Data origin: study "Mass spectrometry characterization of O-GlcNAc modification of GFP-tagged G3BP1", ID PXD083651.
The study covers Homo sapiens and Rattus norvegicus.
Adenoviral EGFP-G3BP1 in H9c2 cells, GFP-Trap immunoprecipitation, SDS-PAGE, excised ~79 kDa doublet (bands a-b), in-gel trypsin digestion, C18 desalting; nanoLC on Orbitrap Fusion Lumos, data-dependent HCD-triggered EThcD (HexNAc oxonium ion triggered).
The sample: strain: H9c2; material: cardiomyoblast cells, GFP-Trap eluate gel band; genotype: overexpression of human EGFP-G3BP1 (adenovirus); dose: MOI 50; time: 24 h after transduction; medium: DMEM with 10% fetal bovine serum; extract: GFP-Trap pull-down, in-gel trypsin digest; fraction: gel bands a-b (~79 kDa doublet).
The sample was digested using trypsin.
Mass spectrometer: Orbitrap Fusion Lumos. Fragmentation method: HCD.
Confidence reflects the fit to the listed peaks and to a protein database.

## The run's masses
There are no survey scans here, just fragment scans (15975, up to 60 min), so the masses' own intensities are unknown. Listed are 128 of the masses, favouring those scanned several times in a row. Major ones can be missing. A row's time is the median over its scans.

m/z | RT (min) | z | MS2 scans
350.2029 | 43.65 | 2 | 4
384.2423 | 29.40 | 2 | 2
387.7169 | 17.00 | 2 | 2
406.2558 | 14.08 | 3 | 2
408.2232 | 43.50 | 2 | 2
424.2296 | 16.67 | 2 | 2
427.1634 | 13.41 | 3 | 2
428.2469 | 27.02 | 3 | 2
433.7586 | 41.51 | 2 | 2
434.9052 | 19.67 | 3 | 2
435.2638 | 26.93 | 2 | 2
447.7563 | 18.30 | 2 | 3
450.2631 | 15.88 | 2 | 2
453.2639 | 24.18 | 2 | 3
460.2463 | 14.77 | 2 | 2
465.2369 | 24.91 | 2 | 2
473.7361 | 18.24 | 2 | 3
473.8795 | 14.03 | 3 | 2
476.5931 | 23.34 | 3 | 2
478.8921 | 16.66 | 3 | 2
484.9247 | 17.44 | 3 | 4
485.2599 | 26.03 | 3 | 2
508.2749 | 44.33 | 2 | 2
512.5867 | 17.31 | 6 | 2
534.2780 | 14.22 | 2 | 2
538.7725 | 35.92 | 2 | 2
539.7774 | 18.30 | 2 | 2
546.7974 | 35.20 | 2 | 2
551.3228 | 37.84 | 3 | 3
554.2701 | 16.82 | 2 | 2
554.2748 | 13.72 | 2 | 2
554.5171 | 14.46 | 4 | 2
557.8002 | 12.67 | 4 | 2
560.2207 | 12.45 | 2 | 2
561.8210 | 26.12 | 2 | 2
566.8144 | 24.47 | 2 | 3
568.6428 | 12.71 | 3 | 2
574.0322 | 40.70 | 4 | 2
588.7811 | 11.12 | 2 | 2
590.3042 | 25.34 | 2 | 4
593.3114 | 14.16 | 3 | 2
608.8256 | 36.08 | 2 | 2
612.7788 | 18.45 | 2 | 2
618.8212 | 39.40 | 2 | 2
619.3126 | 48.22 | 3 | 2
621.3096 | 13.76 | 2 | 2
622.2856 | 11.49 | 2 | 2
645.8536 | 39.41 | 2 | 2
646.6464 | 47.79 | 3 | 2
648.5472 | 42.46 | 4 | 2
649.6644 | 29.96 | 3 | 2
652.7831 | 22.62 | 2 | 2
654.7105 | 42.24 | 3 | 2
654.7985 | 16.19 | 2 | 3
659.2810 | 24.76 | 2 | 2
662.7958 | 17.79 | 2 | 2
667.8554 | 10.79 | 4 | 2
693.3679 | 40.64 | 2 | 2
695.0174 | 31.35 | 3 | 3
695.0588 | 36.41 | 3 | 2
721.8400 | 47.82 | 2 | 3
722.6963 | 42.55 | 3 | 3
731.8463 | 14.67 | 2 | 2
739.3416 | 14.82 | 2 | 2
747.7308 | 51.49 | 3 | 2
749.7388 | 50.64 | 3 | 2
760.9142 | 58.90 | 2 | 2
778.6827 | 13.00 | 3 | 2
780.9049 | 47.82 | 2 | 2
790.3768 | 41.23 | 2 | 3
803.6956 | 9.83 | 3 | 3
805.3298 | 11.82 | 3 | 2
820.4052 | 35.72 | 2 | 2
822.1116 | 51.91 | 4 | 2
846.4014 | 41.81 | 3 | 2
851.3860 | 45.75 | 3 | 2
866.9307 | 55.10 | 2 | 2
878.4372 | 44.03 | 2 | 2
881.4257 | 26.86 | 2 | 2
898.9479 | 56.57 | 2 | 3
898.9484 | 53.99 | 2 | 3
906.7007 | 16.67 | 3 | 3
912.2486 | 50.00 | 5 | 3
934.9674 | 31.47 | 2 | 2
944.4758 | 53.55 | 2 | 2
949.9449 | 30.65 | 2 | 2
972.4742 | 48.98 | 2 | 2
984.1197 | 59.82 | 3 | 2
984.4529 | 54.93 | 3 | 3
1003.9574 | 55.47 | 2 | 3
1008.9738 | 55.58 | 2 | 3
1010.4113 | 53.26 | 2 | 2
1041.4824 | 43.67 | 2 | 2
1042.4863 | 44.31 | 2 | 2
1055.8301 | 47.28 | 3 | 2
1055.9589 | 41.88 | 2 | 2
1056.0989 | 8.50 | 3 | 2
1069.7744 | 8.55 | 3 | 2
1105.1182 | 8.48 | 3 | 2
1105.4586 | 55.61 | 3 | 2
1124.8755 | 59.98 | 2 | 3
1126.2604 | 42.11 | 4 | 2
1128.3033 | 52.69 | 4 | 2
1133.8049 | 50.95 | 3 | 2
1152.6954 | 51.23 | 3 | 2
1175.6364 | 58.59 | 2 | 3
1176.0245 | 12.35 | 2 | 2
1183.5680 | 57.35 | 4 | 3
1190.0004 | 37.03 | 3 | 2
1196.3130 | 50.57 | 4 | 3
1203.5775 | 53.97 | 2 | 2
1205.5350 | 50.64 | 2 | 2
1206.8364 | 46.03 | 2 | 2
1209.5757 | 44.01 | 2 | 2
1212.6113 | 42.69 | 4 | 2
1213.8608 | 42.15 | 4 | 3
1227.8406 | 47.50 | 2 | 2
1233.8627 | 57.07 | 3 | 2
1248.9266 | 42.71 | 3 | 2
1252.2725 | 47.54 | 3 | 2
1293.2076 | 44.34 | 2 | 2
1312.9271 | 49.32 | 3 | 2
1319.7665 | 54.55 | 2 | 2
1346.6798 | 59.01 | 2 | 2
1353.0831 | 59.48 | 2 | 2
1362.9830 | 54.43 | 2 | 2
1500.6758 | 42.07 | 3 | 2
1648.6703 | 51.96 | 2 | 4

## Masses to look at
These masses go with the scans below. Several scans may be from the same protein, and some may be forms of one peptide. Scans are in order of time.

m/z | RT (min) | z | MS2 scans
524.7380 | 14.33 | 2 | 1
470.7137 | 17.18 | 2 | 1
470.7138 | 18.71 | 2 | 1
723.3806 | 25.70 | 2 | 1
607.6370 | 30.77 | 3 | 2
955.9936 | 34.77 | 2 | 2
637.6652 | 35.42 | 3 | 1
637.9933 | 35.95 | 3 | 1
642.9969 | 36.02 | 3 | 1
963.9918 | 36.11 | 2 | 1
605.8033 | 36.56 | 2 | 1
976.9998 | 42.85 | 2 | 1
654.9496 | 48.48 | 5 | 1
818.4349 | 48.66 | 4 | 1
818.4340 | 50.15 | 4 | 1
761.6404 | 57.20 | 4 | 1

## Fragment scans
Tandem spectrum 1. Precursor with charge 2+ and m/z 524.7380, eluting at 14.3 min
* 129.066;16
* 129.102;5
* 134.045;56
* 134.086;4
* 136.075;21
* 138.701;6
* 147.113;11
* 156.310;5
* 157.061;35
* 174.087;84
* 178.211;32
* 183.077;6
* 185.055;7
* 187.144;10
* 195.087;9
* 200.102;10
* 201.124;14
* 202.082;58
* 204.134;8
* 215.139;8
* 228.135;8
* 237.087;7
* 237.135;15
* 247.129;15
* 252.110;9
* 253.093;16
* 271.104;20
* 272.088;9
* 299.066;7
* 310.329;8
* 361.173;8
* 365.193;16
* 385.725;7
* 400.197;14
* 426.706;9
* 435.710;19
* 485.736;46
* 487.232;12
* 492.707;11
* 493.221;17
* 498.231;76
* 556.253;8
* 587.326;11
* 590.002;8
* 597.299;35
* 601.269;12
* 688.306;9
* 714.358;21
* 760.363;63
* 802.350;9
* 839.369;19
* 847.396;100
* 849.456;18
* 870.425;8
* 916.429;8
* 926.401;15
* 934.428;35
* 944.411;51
Candidate: NSSYVHGGLD
How sure: almost certain, 99%
From: Ras GTPase-activating protein-binding protein 1 (G3BP1, Q13283, Homo sapiens)
Assigned peaks:
ion	m/z
y1	134.045
immonium Y	136.075
a2	174.087
b2-NH3	185.055
internal-HG	195.087
b2	202.082
internal-GGL	228.135
internal-VH	237.135
y2	247.129
internal-HGG	252.110
b3-H2O	271.104
b3-NH3	272.088
y4	361.173
internal-HGGL	365.193
internal-YVH	400.197
internal-SYVH	487.232
y5	498.231
y6	597.299
b6	688.306
y7	760.363
b8	802.350
y8	847.396
y9	934.428

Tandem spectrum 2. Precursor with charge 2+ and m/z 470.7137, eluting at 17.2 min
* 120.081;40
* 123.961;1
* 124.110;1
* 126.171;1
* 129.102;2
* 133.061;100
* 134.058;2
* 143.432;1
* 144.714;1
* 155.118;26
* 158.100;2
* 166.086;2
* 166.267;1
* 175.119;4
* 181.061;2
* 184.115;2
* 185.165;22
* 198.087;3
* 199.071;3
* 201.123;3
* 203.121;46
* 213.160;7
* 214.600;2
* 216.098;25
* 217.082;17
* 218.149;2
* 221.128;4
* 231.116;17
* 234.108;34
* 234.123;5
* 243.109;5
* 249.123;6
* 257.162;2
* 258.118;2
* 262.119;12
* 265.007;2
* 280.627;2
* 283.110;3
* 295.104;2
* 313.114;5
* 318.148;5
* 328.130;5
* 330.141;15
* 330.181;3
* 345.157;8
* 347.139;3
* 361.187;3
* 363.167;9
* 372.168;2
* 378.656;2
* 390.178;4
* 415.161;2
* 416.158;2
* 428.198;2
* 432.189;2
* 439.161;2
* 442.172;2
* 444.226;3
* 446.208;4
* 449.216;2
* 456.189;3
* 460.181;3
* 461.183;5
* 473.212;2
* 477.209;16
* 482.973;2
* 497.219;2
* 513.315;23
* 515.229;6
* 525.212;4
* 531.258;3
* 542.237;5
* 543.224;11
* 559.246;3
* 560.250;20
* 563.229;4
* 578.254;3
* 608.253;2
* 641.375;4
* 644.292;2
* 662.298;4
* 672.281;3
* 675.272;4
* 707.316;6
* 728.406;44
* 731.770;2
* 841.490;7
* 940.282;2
Candidate: VMSQNFTN
How sure: almost certain, 99%
From: Ras GTPase-activating protein-binding protein 1 (G3BP1, Q13283, Homo sapiens)
Assigned peaks:
ion	m/z
immonium F	120.081
y1	133.061
a2	203.121
y2-H2O	216.098
y2-NH3	217.082
internal-FT-CO	221.128
b2	231.116
y2	234.108
internal-NF-CO	234.123
internal-QN	243.109
internal-FT	249.123
internal-NF	262.119
b3	318.148
internal-SQN	330.141
internal-MSQ	347.139
y3-H2O	363.167
internal-QNF	390.178
b4-H2O	428.198
b4	446.208
internal-MSQN	461.183
y4-H2O	477.209
b5-H2O	542.237
b5-NH3	543.224
b5	560.250
b6	707.316

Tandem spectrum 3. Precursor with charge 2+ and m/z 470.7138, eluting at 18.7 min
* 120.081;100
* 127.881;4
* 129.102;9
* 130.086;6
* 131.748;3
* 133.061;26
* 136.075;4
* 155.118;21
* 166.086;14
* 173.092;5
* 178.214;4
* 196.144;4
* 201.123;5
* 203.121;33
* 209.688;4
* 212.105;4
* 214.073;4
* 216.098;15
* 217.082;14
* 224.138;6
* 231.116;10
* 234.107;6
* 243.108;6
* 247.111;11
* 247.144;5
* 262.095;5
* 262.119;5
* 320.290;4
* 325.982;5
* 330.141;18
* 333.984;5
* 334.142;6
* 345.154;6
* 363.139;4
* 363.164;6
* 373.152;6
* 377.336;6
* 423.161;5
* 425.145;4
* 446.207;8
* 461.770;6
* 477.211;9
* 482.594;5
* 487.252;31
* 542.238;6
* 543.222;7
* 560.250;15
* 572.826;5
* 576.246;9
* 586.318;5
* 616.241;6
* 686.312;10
The same precursor as scan 2, but 2 min later. The peaks in common include scan 2's b2, b4, b5, y1 and y2.
Candidate: VMSQNFTN
How sure: almost certain, 98%
From: Ras GTPase-activating protein-binding protein 1 (G3BP1, Q13283, Homo sapiens)
Assigned peaks:
ion	m/z
immonium F	120.081
y1	133.061
a2	203.121
y2-H2O	216.098
y2-NH3	217.082
b2	231.116
y2	234.107
internal-QN	243.108
internal-NF	262.119
internal-SQN	330.141
y3-H2O	363.164
b4	446.207
y4-H2O	477.211
b5-H2O	542.238
b5-NH3	543.222
b5	560.250

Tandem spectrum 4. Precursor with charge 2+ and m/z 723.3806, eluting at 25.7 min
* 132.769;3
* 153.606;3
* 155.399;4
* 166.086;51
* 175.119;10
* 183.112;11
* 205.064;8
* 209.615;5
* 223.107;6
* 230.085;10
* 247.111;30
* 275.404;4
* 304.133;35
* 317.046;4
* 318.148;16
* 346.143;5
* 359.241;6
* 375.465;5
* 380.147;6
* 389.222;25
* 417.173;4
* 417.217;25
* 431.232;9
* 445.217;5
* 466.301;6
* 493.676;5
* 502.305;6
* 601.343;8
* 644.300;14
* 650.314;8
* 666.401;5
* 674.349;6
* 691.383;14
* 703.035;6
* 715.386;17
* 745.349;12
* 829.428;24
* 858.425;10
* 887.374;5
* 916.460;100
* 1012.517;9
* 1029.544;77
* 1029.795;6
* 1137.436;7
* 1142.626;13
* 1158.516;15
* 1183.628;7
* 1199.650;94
Candidate: VM[Oxidation]GLLSNNNQALR
How sure: almost certain, 99%
From: Ras GTPase-activating protein-binding protein 1 (G3BP1, Q13283, Homo sapiens)
Assigned peaks:
ion	m/z
y1	175.119
b2-CH4SO	183.112
internal-M[Oxidation]G	205.064
b2	247.111
b3	304.133
internal-M[Oxidation]GL	318.148
y3	359.241
a4	389.222
b4	417.217
internal-M[Oxidation]GLL	431.232
b5-CH4SO	466.301
y5	601.343
precursor-CH4SO++	691.383
y6	715.386
y7	829.428
y8	916.460
y9-NH3	1012.517
y9	1029.544
y10	1142.626
y11	1199.650

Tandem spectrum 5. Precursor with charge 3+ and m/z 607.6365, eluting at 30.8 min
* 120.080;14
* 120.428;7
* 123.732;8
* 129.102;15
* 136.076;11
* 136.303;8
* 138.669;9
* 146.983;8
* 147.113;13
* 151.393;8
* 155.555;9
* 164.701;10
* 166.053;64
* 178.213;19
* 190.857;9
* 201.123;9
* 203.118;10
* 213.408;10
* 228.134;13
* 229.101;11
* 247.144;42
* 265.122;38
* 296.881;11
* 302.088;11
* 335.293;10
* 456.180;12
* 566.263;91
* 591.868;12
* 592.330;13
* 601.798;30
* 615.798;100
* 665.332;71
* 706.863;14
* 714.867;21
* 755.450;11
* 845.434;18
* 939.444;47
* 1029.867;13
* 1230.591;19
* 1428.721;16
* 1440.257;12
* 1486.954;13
Candidate: HVDAHATLNDGVVVQVM[Oxidation]
How sure: highly likely, 90%
From: Ras GTPase-activating protein-binding protein 1 (G3BP1, Q13283, Homo sapiens)
Assigned peaks:
ion	m/z
y1	166.053
y2-CH4SO	201.123
internal-LN	228.134
y2	265.122
b11++	566.263
b12++	615.798
b13++	665.332
b14++	714.867
b8	845.434
b12	1230.591
b14	1428.721

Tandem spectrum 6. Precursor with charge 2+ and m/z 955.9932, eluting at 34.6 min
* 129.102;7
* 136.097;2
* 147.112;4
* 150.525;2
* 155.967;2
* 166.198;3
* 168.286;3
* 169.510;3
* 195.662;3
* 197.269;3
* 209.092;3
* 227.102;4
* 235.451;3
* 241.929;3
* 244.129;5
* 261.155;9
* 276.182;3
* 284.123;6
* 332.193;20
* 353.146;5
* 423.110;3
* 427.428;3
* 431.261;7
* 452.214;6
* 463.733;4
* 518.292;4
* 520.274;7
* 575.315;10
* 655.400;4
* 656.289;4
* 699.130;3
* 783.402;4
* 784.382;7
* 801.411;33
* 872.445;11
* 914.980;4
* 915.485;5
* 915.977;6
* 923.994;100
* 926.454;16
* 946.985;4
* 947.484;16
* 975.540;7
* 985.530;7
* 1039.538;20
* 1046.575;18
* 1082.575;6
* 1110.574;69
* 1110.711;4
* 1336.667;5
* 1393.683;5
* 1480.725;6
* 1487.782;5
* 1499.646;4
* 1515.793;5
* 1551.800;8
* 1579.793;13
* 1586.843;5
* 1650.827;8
Candidate: RFM[Oxidation]QTFVLAPEGSVANK
How sure: almost certain, 99%
From: Ras GTPase-activating protein-binding protein 1 (G3BP1, Q13283, Homo sapiens)
Assigned peaks:
ion	m/z
y1-H2O	129.102
y1	147.112
internal-PE-H2O	209.092
internal-PE	227.102
y2-NH3	244.129
y2	261.155
a2	276.182
internal-PEG	284.123
y3	332.193
y4	431.261
y5	518.292
b8++	520.274
y6	575.315
y8-H2O	783.402
y8-NH3	784.382
y8	801.411
y9	872.445
precursor-CH4SO++	923.994
b7	926.454
precursor-H2O++	946.985
precursor-NH3++	947.484
b8-CH4SO	975.540
y10	985.530
b8	1039.538
b9-CH4SO	1046.575
a9	1082.575
b9	1110.574
b11	1336.667
b12	1393.683
b13	1480.725
b14-CH4SO	1515.793
a14	1551.800
b14	1579.793
b15	1650.827

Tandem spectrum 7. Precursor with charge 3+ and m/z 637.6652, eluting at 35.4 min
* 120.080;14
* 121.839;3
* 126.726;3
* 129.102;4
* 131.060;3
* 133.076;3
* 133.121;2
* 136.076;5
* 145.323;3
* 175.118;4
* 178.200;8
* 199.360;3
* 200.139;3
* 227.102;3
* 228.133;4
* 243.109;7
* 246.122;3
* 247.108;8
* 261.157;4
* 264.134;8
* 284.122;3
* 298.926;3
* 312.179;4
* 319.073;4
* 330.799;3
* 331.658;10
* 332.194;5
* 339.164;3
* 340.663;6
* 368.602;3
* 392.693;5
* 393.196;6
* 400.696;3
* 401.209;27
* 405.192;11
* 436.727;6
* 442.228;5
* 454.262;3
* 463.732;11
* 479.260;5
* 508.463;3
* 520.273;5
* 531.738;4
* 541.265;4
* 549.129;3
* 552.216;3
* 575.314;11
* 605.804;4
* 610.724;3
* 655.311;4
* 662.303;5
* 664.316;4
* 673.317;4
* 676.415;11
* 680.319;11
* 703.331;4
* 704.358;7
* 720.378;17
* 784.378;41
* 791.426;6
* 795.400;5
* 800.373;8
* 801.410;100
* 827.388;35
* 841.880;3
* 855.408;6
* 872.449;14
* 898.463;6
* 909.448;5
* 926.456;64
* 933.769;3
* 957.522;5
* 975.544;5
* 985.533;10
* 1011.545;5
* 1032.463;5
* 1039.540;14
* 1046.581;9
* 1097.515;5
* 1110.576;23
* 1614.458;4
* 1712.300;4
Same neutral mass as scan 6, at another charge. Shared peaks include that scan's b8++, b9, y2, y3, y6, y8, y9 and y10.
Candidate: RFM[Oxidation]QTFVLAPEGSVANK
How sure: almost certain, 99%
From: Ras GTPase-activating protein-binding protein 1 (G3BP1, Q13283, Homo sapiens)
Assigned peaks:
ion	m/z
immonium F	120.080
y1-H2O	129.102
internal-PE	227.102
y2	261.157
internal-PEG	284.122
b5-H2O++	331.658
y3	332.194
b5++	340.663
y8-NH3++	392.693
y8++	401.209
b6-H2O++	405.192
y9++	436.727
b7++	463.732
b8++	520.273
internal-PEGSVA	541.265
y6	575.314
b5-H2O	662.303
b5	680.319
y7	704.358
y8-NH3	784.378
y15-H2O++	795.400
y8	801.410
b6	827.388
y9	872.449
a7	898.463
b7	926.456
b8-CH4SO	975.544
y10	985.533
a8	1011.545
b8	1039.540
b9-CH4SO	1046.581
b9	1110.576

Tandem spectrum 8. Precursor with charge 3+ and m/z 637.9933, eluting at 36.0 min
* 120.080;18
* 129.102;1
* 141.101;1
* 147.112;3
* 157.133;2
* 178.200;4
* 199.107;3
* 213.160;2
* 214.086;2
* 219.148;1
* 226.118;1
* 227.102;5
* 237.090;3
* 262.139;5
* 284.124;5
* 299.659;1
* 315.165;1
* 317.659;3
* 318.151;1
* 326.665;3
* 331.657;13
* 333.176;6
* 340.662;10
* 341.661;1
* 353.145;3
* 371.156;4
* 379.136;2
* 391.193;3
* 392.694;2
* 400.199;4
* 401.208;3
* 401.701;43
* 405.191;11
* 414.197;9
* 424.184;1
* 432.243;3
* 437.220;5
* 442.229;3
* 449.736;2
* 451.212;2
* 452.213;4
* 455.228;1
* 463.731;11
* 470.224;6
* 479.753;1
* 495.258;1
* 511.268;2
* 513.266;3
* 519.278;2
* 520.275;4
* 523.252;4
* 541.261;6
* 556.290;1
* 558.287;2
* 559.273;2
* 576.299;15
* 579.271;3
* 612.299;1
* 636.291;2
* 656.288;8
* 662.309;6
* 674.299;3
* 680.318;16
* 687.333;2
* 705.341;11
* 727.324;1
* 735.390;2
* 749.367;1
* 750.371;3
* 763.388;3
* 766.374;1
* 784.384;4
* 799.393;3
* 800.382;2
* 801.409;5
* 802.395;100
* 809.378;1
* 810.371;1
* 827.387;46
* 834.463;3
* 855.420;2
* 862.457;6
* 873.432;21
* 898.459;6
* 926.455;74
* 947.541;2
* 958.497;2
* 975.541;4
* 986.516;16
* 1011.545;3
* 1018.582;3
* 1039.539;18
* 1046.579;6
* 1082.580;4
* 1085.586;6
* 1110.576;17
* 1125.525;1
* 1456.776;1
Against scan 7, the neutral mass is about 0.98 Da heavier. The peaks in common include that scan's b5, b5++, b6, b7, b7++, b8, b8++ and b9. Moved by the same mass: that scan's y2 to 262.139, y3 to 333.176, y6 to 576.299, y7 to 705.341, y8 to 802.395.
Candidate: RFM[Oxidation]QTFVLAPEGSVAN[Deamidated]K
How sure: almost certain, 99%
From: Ras GTPase-activating protein-binding protein 1 (G3BP1, Q13283, Homo sapiens)
Assigned peaks:
ion	m/z
immonium F	120.080
y1-H2O	129.102
y1	147.112
internal-PE-CO	199.107
internal-VL	213.160
internal-PE	227.102
y2	262.139
internal-PEG	284.124
y3-H2O	315.165
b5-H2O++	331.657
y3	333.176
b5++	340.662
internal-PEGS	371.156
y8-H2O++	392.694
y8++	401.701
b6-H2O++	405.191
b6++	414.197
y4	432.243
y9++	437.220
b3	451.212
b7++	463.731
internal-PEGSV	470.224
b8-H2O++	511.268
y5	519.278
b8++	520.275
internal-PEGSVA	541.261
y6-H2O	558.287
y6-NH3	559.273
y6	576.299
b4	579.271
b5-H2O	662.309
b5	680.318
y7-H2O	687.333
y7	705.341
b6-CH4SO	763.388
y8-H2O	784.384
a6	799.393
y8	802.395
b6-H2O	809.378
b6	827.387
y9-H2O	855.420
b7-CH4SO	862.457
y9	873.432
a7	898.459
b7	926.455
b8-CH4SO	975.541
y10	986.516
a8	1011.545
b8	1039.539
b9-CH4SO	1046.579
a9	1082.580
y11	1085.586
b9	1110.576

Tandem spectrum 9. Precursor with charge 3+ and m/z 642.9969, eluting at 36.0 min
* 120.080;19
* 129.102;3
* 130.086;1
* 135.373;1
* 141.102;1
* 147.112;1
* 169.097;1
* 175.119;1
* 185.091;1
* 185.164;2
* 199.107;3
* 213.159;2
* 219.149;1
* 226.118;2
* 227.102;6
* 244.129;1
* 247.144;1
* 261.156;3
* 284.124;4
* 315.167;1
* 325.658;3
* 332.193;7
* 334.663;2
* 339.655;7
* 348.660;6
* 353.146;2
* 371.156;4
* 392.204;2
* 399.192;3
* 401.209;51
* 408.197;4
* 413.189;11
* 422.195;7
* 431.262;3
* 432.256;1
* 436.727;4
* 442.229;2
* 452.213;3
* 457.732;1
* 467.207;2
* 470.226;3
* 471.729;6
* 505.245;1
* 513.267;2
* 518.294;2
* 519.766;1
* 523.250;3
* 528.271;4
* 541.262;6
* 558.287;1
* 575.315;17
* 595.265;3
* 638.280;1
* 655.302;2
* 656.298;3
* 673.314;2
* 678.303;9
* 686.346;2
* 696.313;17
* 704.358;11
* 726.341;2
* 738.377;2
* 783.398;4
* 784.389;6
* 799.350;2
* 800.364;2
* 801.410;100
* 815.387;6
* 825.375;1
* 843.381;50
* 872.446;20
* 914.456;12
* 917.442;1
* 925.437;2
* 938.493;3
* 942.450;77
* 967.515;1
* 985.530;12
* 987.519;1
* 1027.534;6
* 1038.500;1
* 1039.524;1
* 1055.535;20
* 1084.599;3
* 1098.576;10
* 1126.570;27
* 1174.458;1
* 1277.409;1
Compared with scan 7, the neutral mass is about 16.00 Da heavier. Shared peaks include that scan's y3, y6, y7, y8, y8++, y9, y9++ and y10. Moved by the same mass, divided by the ion's charge: that scan's b5 to 696.313, b5++ to 348.660, b6 to 843.381, b7 to 942.450, b7++ to 471.729.
Candidate: RFM[Dioxidation]QTFVLAPEGSVANK
How sure: highly likely, 85%
From: Ras GTPase-activating protein-binding protein 1 (G3BP1, Q13283, Homo sapiens)
Assigned peaks:
ion	m/z
immonium F	120.080
y1-H2O	129.102
y1-NH3	130.086
internal-AP-CO	141.102
y1	147.112
internal-AP	169.097
internal-VL-CO	185.164
internal-PE-CO	199.107
internal-VL	213.159
internal-FV-CO	219.149
internal-PE	227.102
y2-NH3	244.129
internal-FV	247.144
y2	261.156
internal-PEG	284.124
y3-NH3	315.167
y3	332.193
b5-H2O++	339.655
b5++	348.660
internal-PEGS	371.156
y8-H2O++	392.204
y8++	401.209
b6-H2O++	413.189
b6++	422.195
y4	431.262
y9++	436.727
b3	467.207
internal-PEGSV	470.226
b7++	471.729
y5	518.294
b8++	528.271
internal-PEGSVA	541.262
y6-NH3	558.287
y6	575.315
b4	595.265
b5-H2O	678.303
y7-H2O	686.346
b5	696.313
y7	704.358
y8-H2O	783.398
y8-NH3	784.389
y8	801.410
a6	815.387
b6-H2O	825.375
b6	843.381
y9	872.446
a7	914.456
b7	942.450
y10-H2O	967.515
y10	985.530
a8	1027.534
b8-NH3	1038.500
b8	1055.535
y11	1084.599
a9	1098.576
b9	1126.570

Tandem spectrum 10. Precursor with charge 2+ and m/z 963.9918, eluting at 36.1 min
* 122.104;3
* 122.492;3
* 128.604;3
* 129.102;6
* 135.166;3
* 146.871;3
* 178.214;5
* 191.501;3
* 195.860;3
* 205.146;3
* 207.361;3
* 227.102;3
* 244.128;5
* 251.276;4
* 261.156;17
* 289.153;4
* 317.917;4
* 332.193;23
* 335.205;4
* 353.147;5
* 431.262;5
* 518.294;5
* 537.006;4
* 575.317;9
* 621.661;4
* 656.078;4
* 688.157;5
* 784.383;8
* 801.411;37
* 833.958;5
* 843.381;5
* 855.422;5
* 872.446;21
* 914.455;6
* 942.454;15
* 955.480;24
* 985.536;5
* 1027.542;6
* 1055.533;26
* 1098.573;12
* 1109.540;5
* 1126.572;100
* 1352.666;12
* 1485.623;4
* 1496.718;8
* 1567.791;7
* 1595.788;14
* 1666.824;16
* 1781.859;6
Same neutral mass as scan 9, in a different charge state and at about the same time. The peaks in common include scan 9's y2, y3, y4, y5, y6, y8, y9 and y10.
Candidate: RFM[Dioxidation]QTFVLAPEGSVANK
How sure: highly likely, 85%
From: Ras GTPase-activating protein-binding protein 1 (G3BP1, Q13283, Homo sapiens)
Assigned peaks:
ion	m/z
y1-H2O	129.102
internal-PE	227.102
y2-NH3	244.128
y2	261.156
y3	332.193
y4	431.262
y5	518.294
y6	575.317
y8-NH3	784.383
y8	801.411
b6	843.381
y9-NH3	855.422
y9	872.446
a7	914.455
b7	942.454
precursor-NH3++	955.480
y10	985.536
a8	1027.542
b8	1055.533
a9	1098.573
b9-NH3	1109.540
b9	1126.572
b11	1352.666
b13	1496.718
a14	1567.791
b14	1595.788
b15	1666.824

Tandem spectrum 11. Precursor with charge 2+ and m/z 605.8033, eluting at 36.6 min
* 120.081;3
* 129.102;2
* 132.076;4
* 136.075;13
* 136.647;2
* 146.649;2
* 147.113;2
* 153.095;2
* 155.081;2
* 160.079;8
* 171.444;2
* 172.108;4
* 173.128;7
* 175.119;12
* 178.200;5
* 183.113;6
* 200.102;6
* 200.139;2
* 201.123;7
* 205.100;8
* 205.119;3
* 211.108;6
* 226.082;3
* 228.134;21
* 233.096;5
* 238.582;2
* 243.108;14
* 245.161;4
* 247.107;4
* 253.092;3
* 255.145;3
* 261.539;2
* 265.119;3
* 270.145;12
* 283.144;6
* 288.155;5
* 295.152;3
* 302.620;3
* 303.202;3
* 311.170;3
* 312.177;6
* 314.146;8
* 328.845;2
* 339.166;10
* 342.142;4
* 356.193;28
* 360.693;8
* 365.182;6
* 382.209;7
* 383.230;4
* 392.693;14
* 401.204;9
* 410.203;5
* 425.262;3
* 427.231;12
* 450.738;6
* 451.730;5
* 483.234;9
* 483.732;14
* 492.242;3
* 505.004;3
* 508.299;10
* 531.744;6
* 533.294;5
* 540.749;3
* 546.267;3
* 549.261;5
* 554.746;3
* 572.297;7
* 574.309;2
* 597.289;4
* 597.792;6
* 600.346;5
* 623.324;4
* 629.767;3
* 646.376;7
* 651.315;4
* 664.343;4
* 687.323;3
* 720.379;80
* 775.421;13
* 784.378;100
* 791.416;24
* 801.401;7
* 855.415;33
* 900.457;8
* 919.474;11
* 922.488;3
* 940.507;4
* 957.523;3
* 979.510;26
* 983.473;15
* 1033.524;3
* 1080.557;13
Candidate: LNQAPDM[Oxidation]LHR
How sure: almost certain, 99%
From: Ras GTPase-activating protein-binding protein 1 (G3BP1, Q13283, Homo sapiens)
Assigned peaks:
ion	m/z
internal-QA-CO	172.108
y1	175.119
internal-QA	200.102
a2	200.139
b2-NH3	211.108
b2	228.134
internal-NQ	243.108
y2-NH3	295.152
y2	312.177
internal-NQA	314.146
b3-NH3	339.166
b3	356.193
y6-CH4SO++	360.693
y6++	392.693
b4-NH3	410.203
y3	425.262
b4	427.231
y8-H2O++	483.234
y8-NH3++	483.732
y8++	492.242
y4-CH4SO	508.299
y9-NH3++	540.749
y9++	549.261
y4	572.297
precursor-NH3++	597.289
precursor-NH3++ iso1	597.792
y5-CH4SO	623.324
y5	687.323
y6-CH4SO	720.379
y6	784.378
y7-CH4SO	791.416
y7	855.415
y8-CH4SO	919.474
y8	983.473
y9-CH4SO	1033.524

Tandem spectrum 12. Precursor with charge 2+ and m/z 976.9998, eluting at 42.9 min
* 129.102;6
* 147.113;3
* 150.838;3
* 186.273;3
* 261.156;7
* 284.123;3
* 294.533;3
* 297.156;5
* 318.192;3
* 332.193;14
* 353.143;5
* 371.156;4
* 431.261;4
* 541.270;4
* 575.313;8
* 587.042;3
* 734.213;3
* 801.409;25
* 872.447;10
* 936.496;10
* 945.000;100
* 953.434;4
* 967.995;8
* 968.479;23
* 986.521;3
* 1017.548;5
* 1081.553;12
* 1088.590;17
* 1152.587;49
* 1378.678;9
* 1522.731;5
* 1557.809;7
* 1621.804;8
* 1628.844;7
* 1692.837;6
Candidate: [Acetyl]-RFM[Oxidation]QTFVLAPEGSVANK
How sure: about even, 45%
From: Ras GTPase-activating protein-binding protein 1 (G3BP1, Q13283, Homo sapiens), if the peptide is right
Assigned peaks:
ion	m/z
y1-H2O	129.102
y1	147.113
y2	261.156
internal-PEG	284.123
a2	318.192
y3	332.193
internal-PEGS	371.156
y4	431.261
y6	575.313
y8	801.409
y9	872.447
precursor-CH4SO++	945.000
precursor-H2O++	967.995
b8-CH4SO	1017.548
b8	1081.553
b9-CH4SO	1088.590
b9	1152.587
b11	1378.678
b13	1522.731
b14-CH4SO	1557.809
b14	1621.804
b15-CH4SO	1628.844
b15	1692.837

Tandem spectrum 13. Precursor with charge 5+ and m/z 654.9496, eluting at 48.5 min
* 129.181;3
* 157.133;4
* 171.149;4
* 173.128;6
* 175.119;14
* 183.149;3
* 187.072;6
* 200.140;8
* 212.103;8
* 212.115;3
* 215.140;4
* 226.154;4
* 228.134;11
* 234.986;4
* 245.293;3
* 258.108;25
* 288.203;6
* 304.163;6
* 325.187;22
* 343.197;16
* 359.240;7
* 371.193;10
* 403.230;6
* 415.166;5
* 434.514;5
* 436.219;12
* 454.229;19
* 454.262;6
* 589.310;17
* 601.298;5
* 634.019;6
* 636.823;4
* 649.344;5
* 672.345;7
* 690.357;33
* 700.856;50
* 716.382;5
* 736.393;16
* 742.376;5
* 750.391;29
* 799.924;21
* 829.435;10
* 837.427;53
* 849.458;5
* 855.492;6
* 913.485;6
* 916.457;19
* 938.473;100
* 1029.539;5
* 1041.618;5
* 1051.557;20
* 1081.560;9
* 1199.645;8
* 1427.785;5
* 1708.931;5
Compared with scan 4, this peptide measures about 1824.96 Da heavier. The peaks in common include that scan's y1, y3, y8, y9 and y11.
Candidate: IRHVDAHATLNDGVVVQVM[Oxidation]GLLSNNNQALR
How sure: highly likely, 90%
From: Ras GTPase-activating protein-binding protein 1 (G3BP1, Q13283, Homo sapiens)
Assigned peaks:
ion	m/z
y1	175.119
y2	288.203
y3	359.240
internal-DGVV	371.193
b12++	672.345
b13++	700.856
b14++	750.391
b15++	799.924
b7	829.435
b16++	849.458
b17++	913.485
y8	916.457
y9	1029.539
y11	1199.645

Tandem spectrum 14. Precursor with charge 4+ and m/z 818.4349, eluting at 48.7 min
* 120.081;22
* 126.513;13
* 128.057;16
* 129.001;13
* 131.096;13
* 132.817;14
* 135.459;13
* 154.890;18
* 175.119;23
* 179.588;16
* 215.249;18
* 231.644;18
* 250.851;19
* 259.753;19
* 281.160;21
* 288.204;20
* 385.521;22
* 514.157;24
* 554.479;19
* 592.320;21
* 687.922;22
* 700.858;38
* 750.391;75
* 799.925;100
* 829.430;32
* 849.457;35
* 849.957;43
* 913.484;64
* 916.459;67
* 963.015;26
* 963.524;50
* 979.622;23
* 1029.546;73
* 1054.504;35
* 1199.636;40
Same neutral mass as scan 13, in a different charge state and at about the same time. The peaks in common include scan 13's b15++, b16++, b17++, y1, y2, y8, y9 and y11.
Candidate: IRHVDAHATLNDGVVVQVM[Oxidation]GLLSNNNQALR
How sure: highly likely, 90%
From: Ras GTPase-activating protein-binding protein 1 (G3BP1, Q13283, Homo sapiens)
Assigned peaks:
ion	m/z
y1	175.119
y2	288.204
b13++	700.858
b14++	750.391
b15++	799.925
b16++	849.457
b16++ iso1	849.957
b17++	913.484
y8	916.459
b18++	963.015
b18++ iso1	963.524
y9	1029.546
y11	1199.636

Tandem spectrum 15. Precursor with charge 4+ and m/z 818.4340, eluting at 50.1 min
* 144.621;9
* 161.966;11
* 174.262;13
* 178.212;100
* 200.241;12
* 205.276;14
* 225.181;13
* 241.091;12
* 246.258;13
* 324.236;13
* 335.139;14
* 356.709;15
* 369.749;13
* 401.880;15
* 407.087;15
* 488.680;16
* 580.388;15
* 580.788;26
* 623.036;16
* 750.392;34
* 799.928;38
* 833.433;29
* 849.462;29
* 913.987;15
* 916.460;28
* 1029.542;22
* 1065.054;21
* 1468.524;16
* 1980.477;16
Same precursor as scan 14. Recurring here: that scan's b14++, b15++, b16++, y8 and y9.
Candidate: IRHVDAHATLNDGVVVQVM[Oxidation]GLLSNNNQALR
How sure: about even, 60%
From: Ras GTPase-activating protein-binding protein 1 (G3BP1, Q13283, Homo sapiens), if the peptide is right
Assigned peaks:
ion	m/z
b14++	750.392
b15++	799.928
b16++	849.462
y8	916.460
y9	1029.542
b20++	1065.054

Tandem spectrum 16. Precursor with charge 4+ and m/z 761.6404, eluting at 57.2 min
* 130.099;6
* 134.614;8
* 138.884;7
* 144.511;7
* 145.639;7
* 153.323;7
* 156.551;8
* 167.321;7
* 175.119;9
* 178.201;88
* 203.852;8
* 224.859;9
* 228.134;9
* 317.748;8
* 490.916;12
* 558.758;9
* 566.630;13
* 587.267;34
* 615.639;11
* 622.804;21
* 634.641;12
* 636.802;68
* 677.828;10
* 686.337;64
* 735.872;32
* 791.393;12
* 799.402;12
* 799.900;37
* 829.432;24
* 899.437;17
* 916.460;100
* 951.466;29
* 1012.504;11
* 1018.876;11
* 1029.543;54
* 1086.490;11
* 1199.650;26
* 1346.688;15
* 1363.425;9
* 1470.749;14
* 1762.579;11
Candidate: no peptide assigned

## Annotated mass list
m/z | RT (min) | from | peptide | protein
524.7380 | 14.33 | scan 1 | NSSYVHGGLD | G3BP1
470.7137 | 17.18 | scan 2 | VMSQNFTN | G3BP1
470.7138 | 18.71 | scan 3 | VMSQNFTN | G3BP1
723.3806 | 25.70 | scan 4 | VM[Oxidation]GLLSNNNQALR | G3BP1
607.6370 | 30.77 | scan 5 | HVDAHATLNDGVVVQVM[Oxidation] | G3BP1
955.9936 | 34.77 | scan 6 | RFM[Oxidation]QTFVLAPEGSVANK | G3BP1
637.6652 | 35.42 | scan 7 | RFM[Oxidation]QTFVLAPEGSVANK | G3BP1
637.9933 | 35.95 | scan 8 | RFM[Oxidation]QTFVLAPEGSVAN[Deamidated]K | G3BP1
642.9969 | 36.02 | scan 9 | RFM[Dioxidation]QTFVLAPEGSVANK | G3BP1
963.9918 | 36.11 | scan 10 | RFM[Dioxidation]QTFVLAPEGSVANK | G3BP1
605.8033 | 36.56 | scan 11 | LNQAPDM[Oxidation]LHR | G3BP1
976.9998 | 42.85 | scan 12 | [Acetyl]-RFM[Oxidation]QTFVLAPEGSVANK (only a guess) | G3BP1, if the peptide is right
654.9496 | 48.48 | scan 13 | IRHVDAHATLNDGVVVQVM[Oxidation]GLLSNNNQALR | G3BP1
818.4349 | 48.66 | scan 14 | IRHVDAHATLNDGVVVQVM[Oxidation]GLLSNNNQALR | G3BP1
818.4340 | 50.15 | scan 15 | IRHVDAHATLNDGVVVQVM[Oxidation]GLLSNNNQALR (uncertain) | G3BP1, if the peptide is right
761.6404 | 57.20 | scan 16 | unknown | -

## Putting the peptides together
- Scans 1, 2, 3, 4, 5, 6, 7, 8, 9, 10, 11, 13 and 14: 7 peptides of Ras GTPase-activating protein-binding protein 1 (G3BP1, Q13283, Homo sapiens). These scans cover residues 23-32, 37-46, 65-72 and 77-123 of its 466 residues. Scans 12 and 15 may belong here too.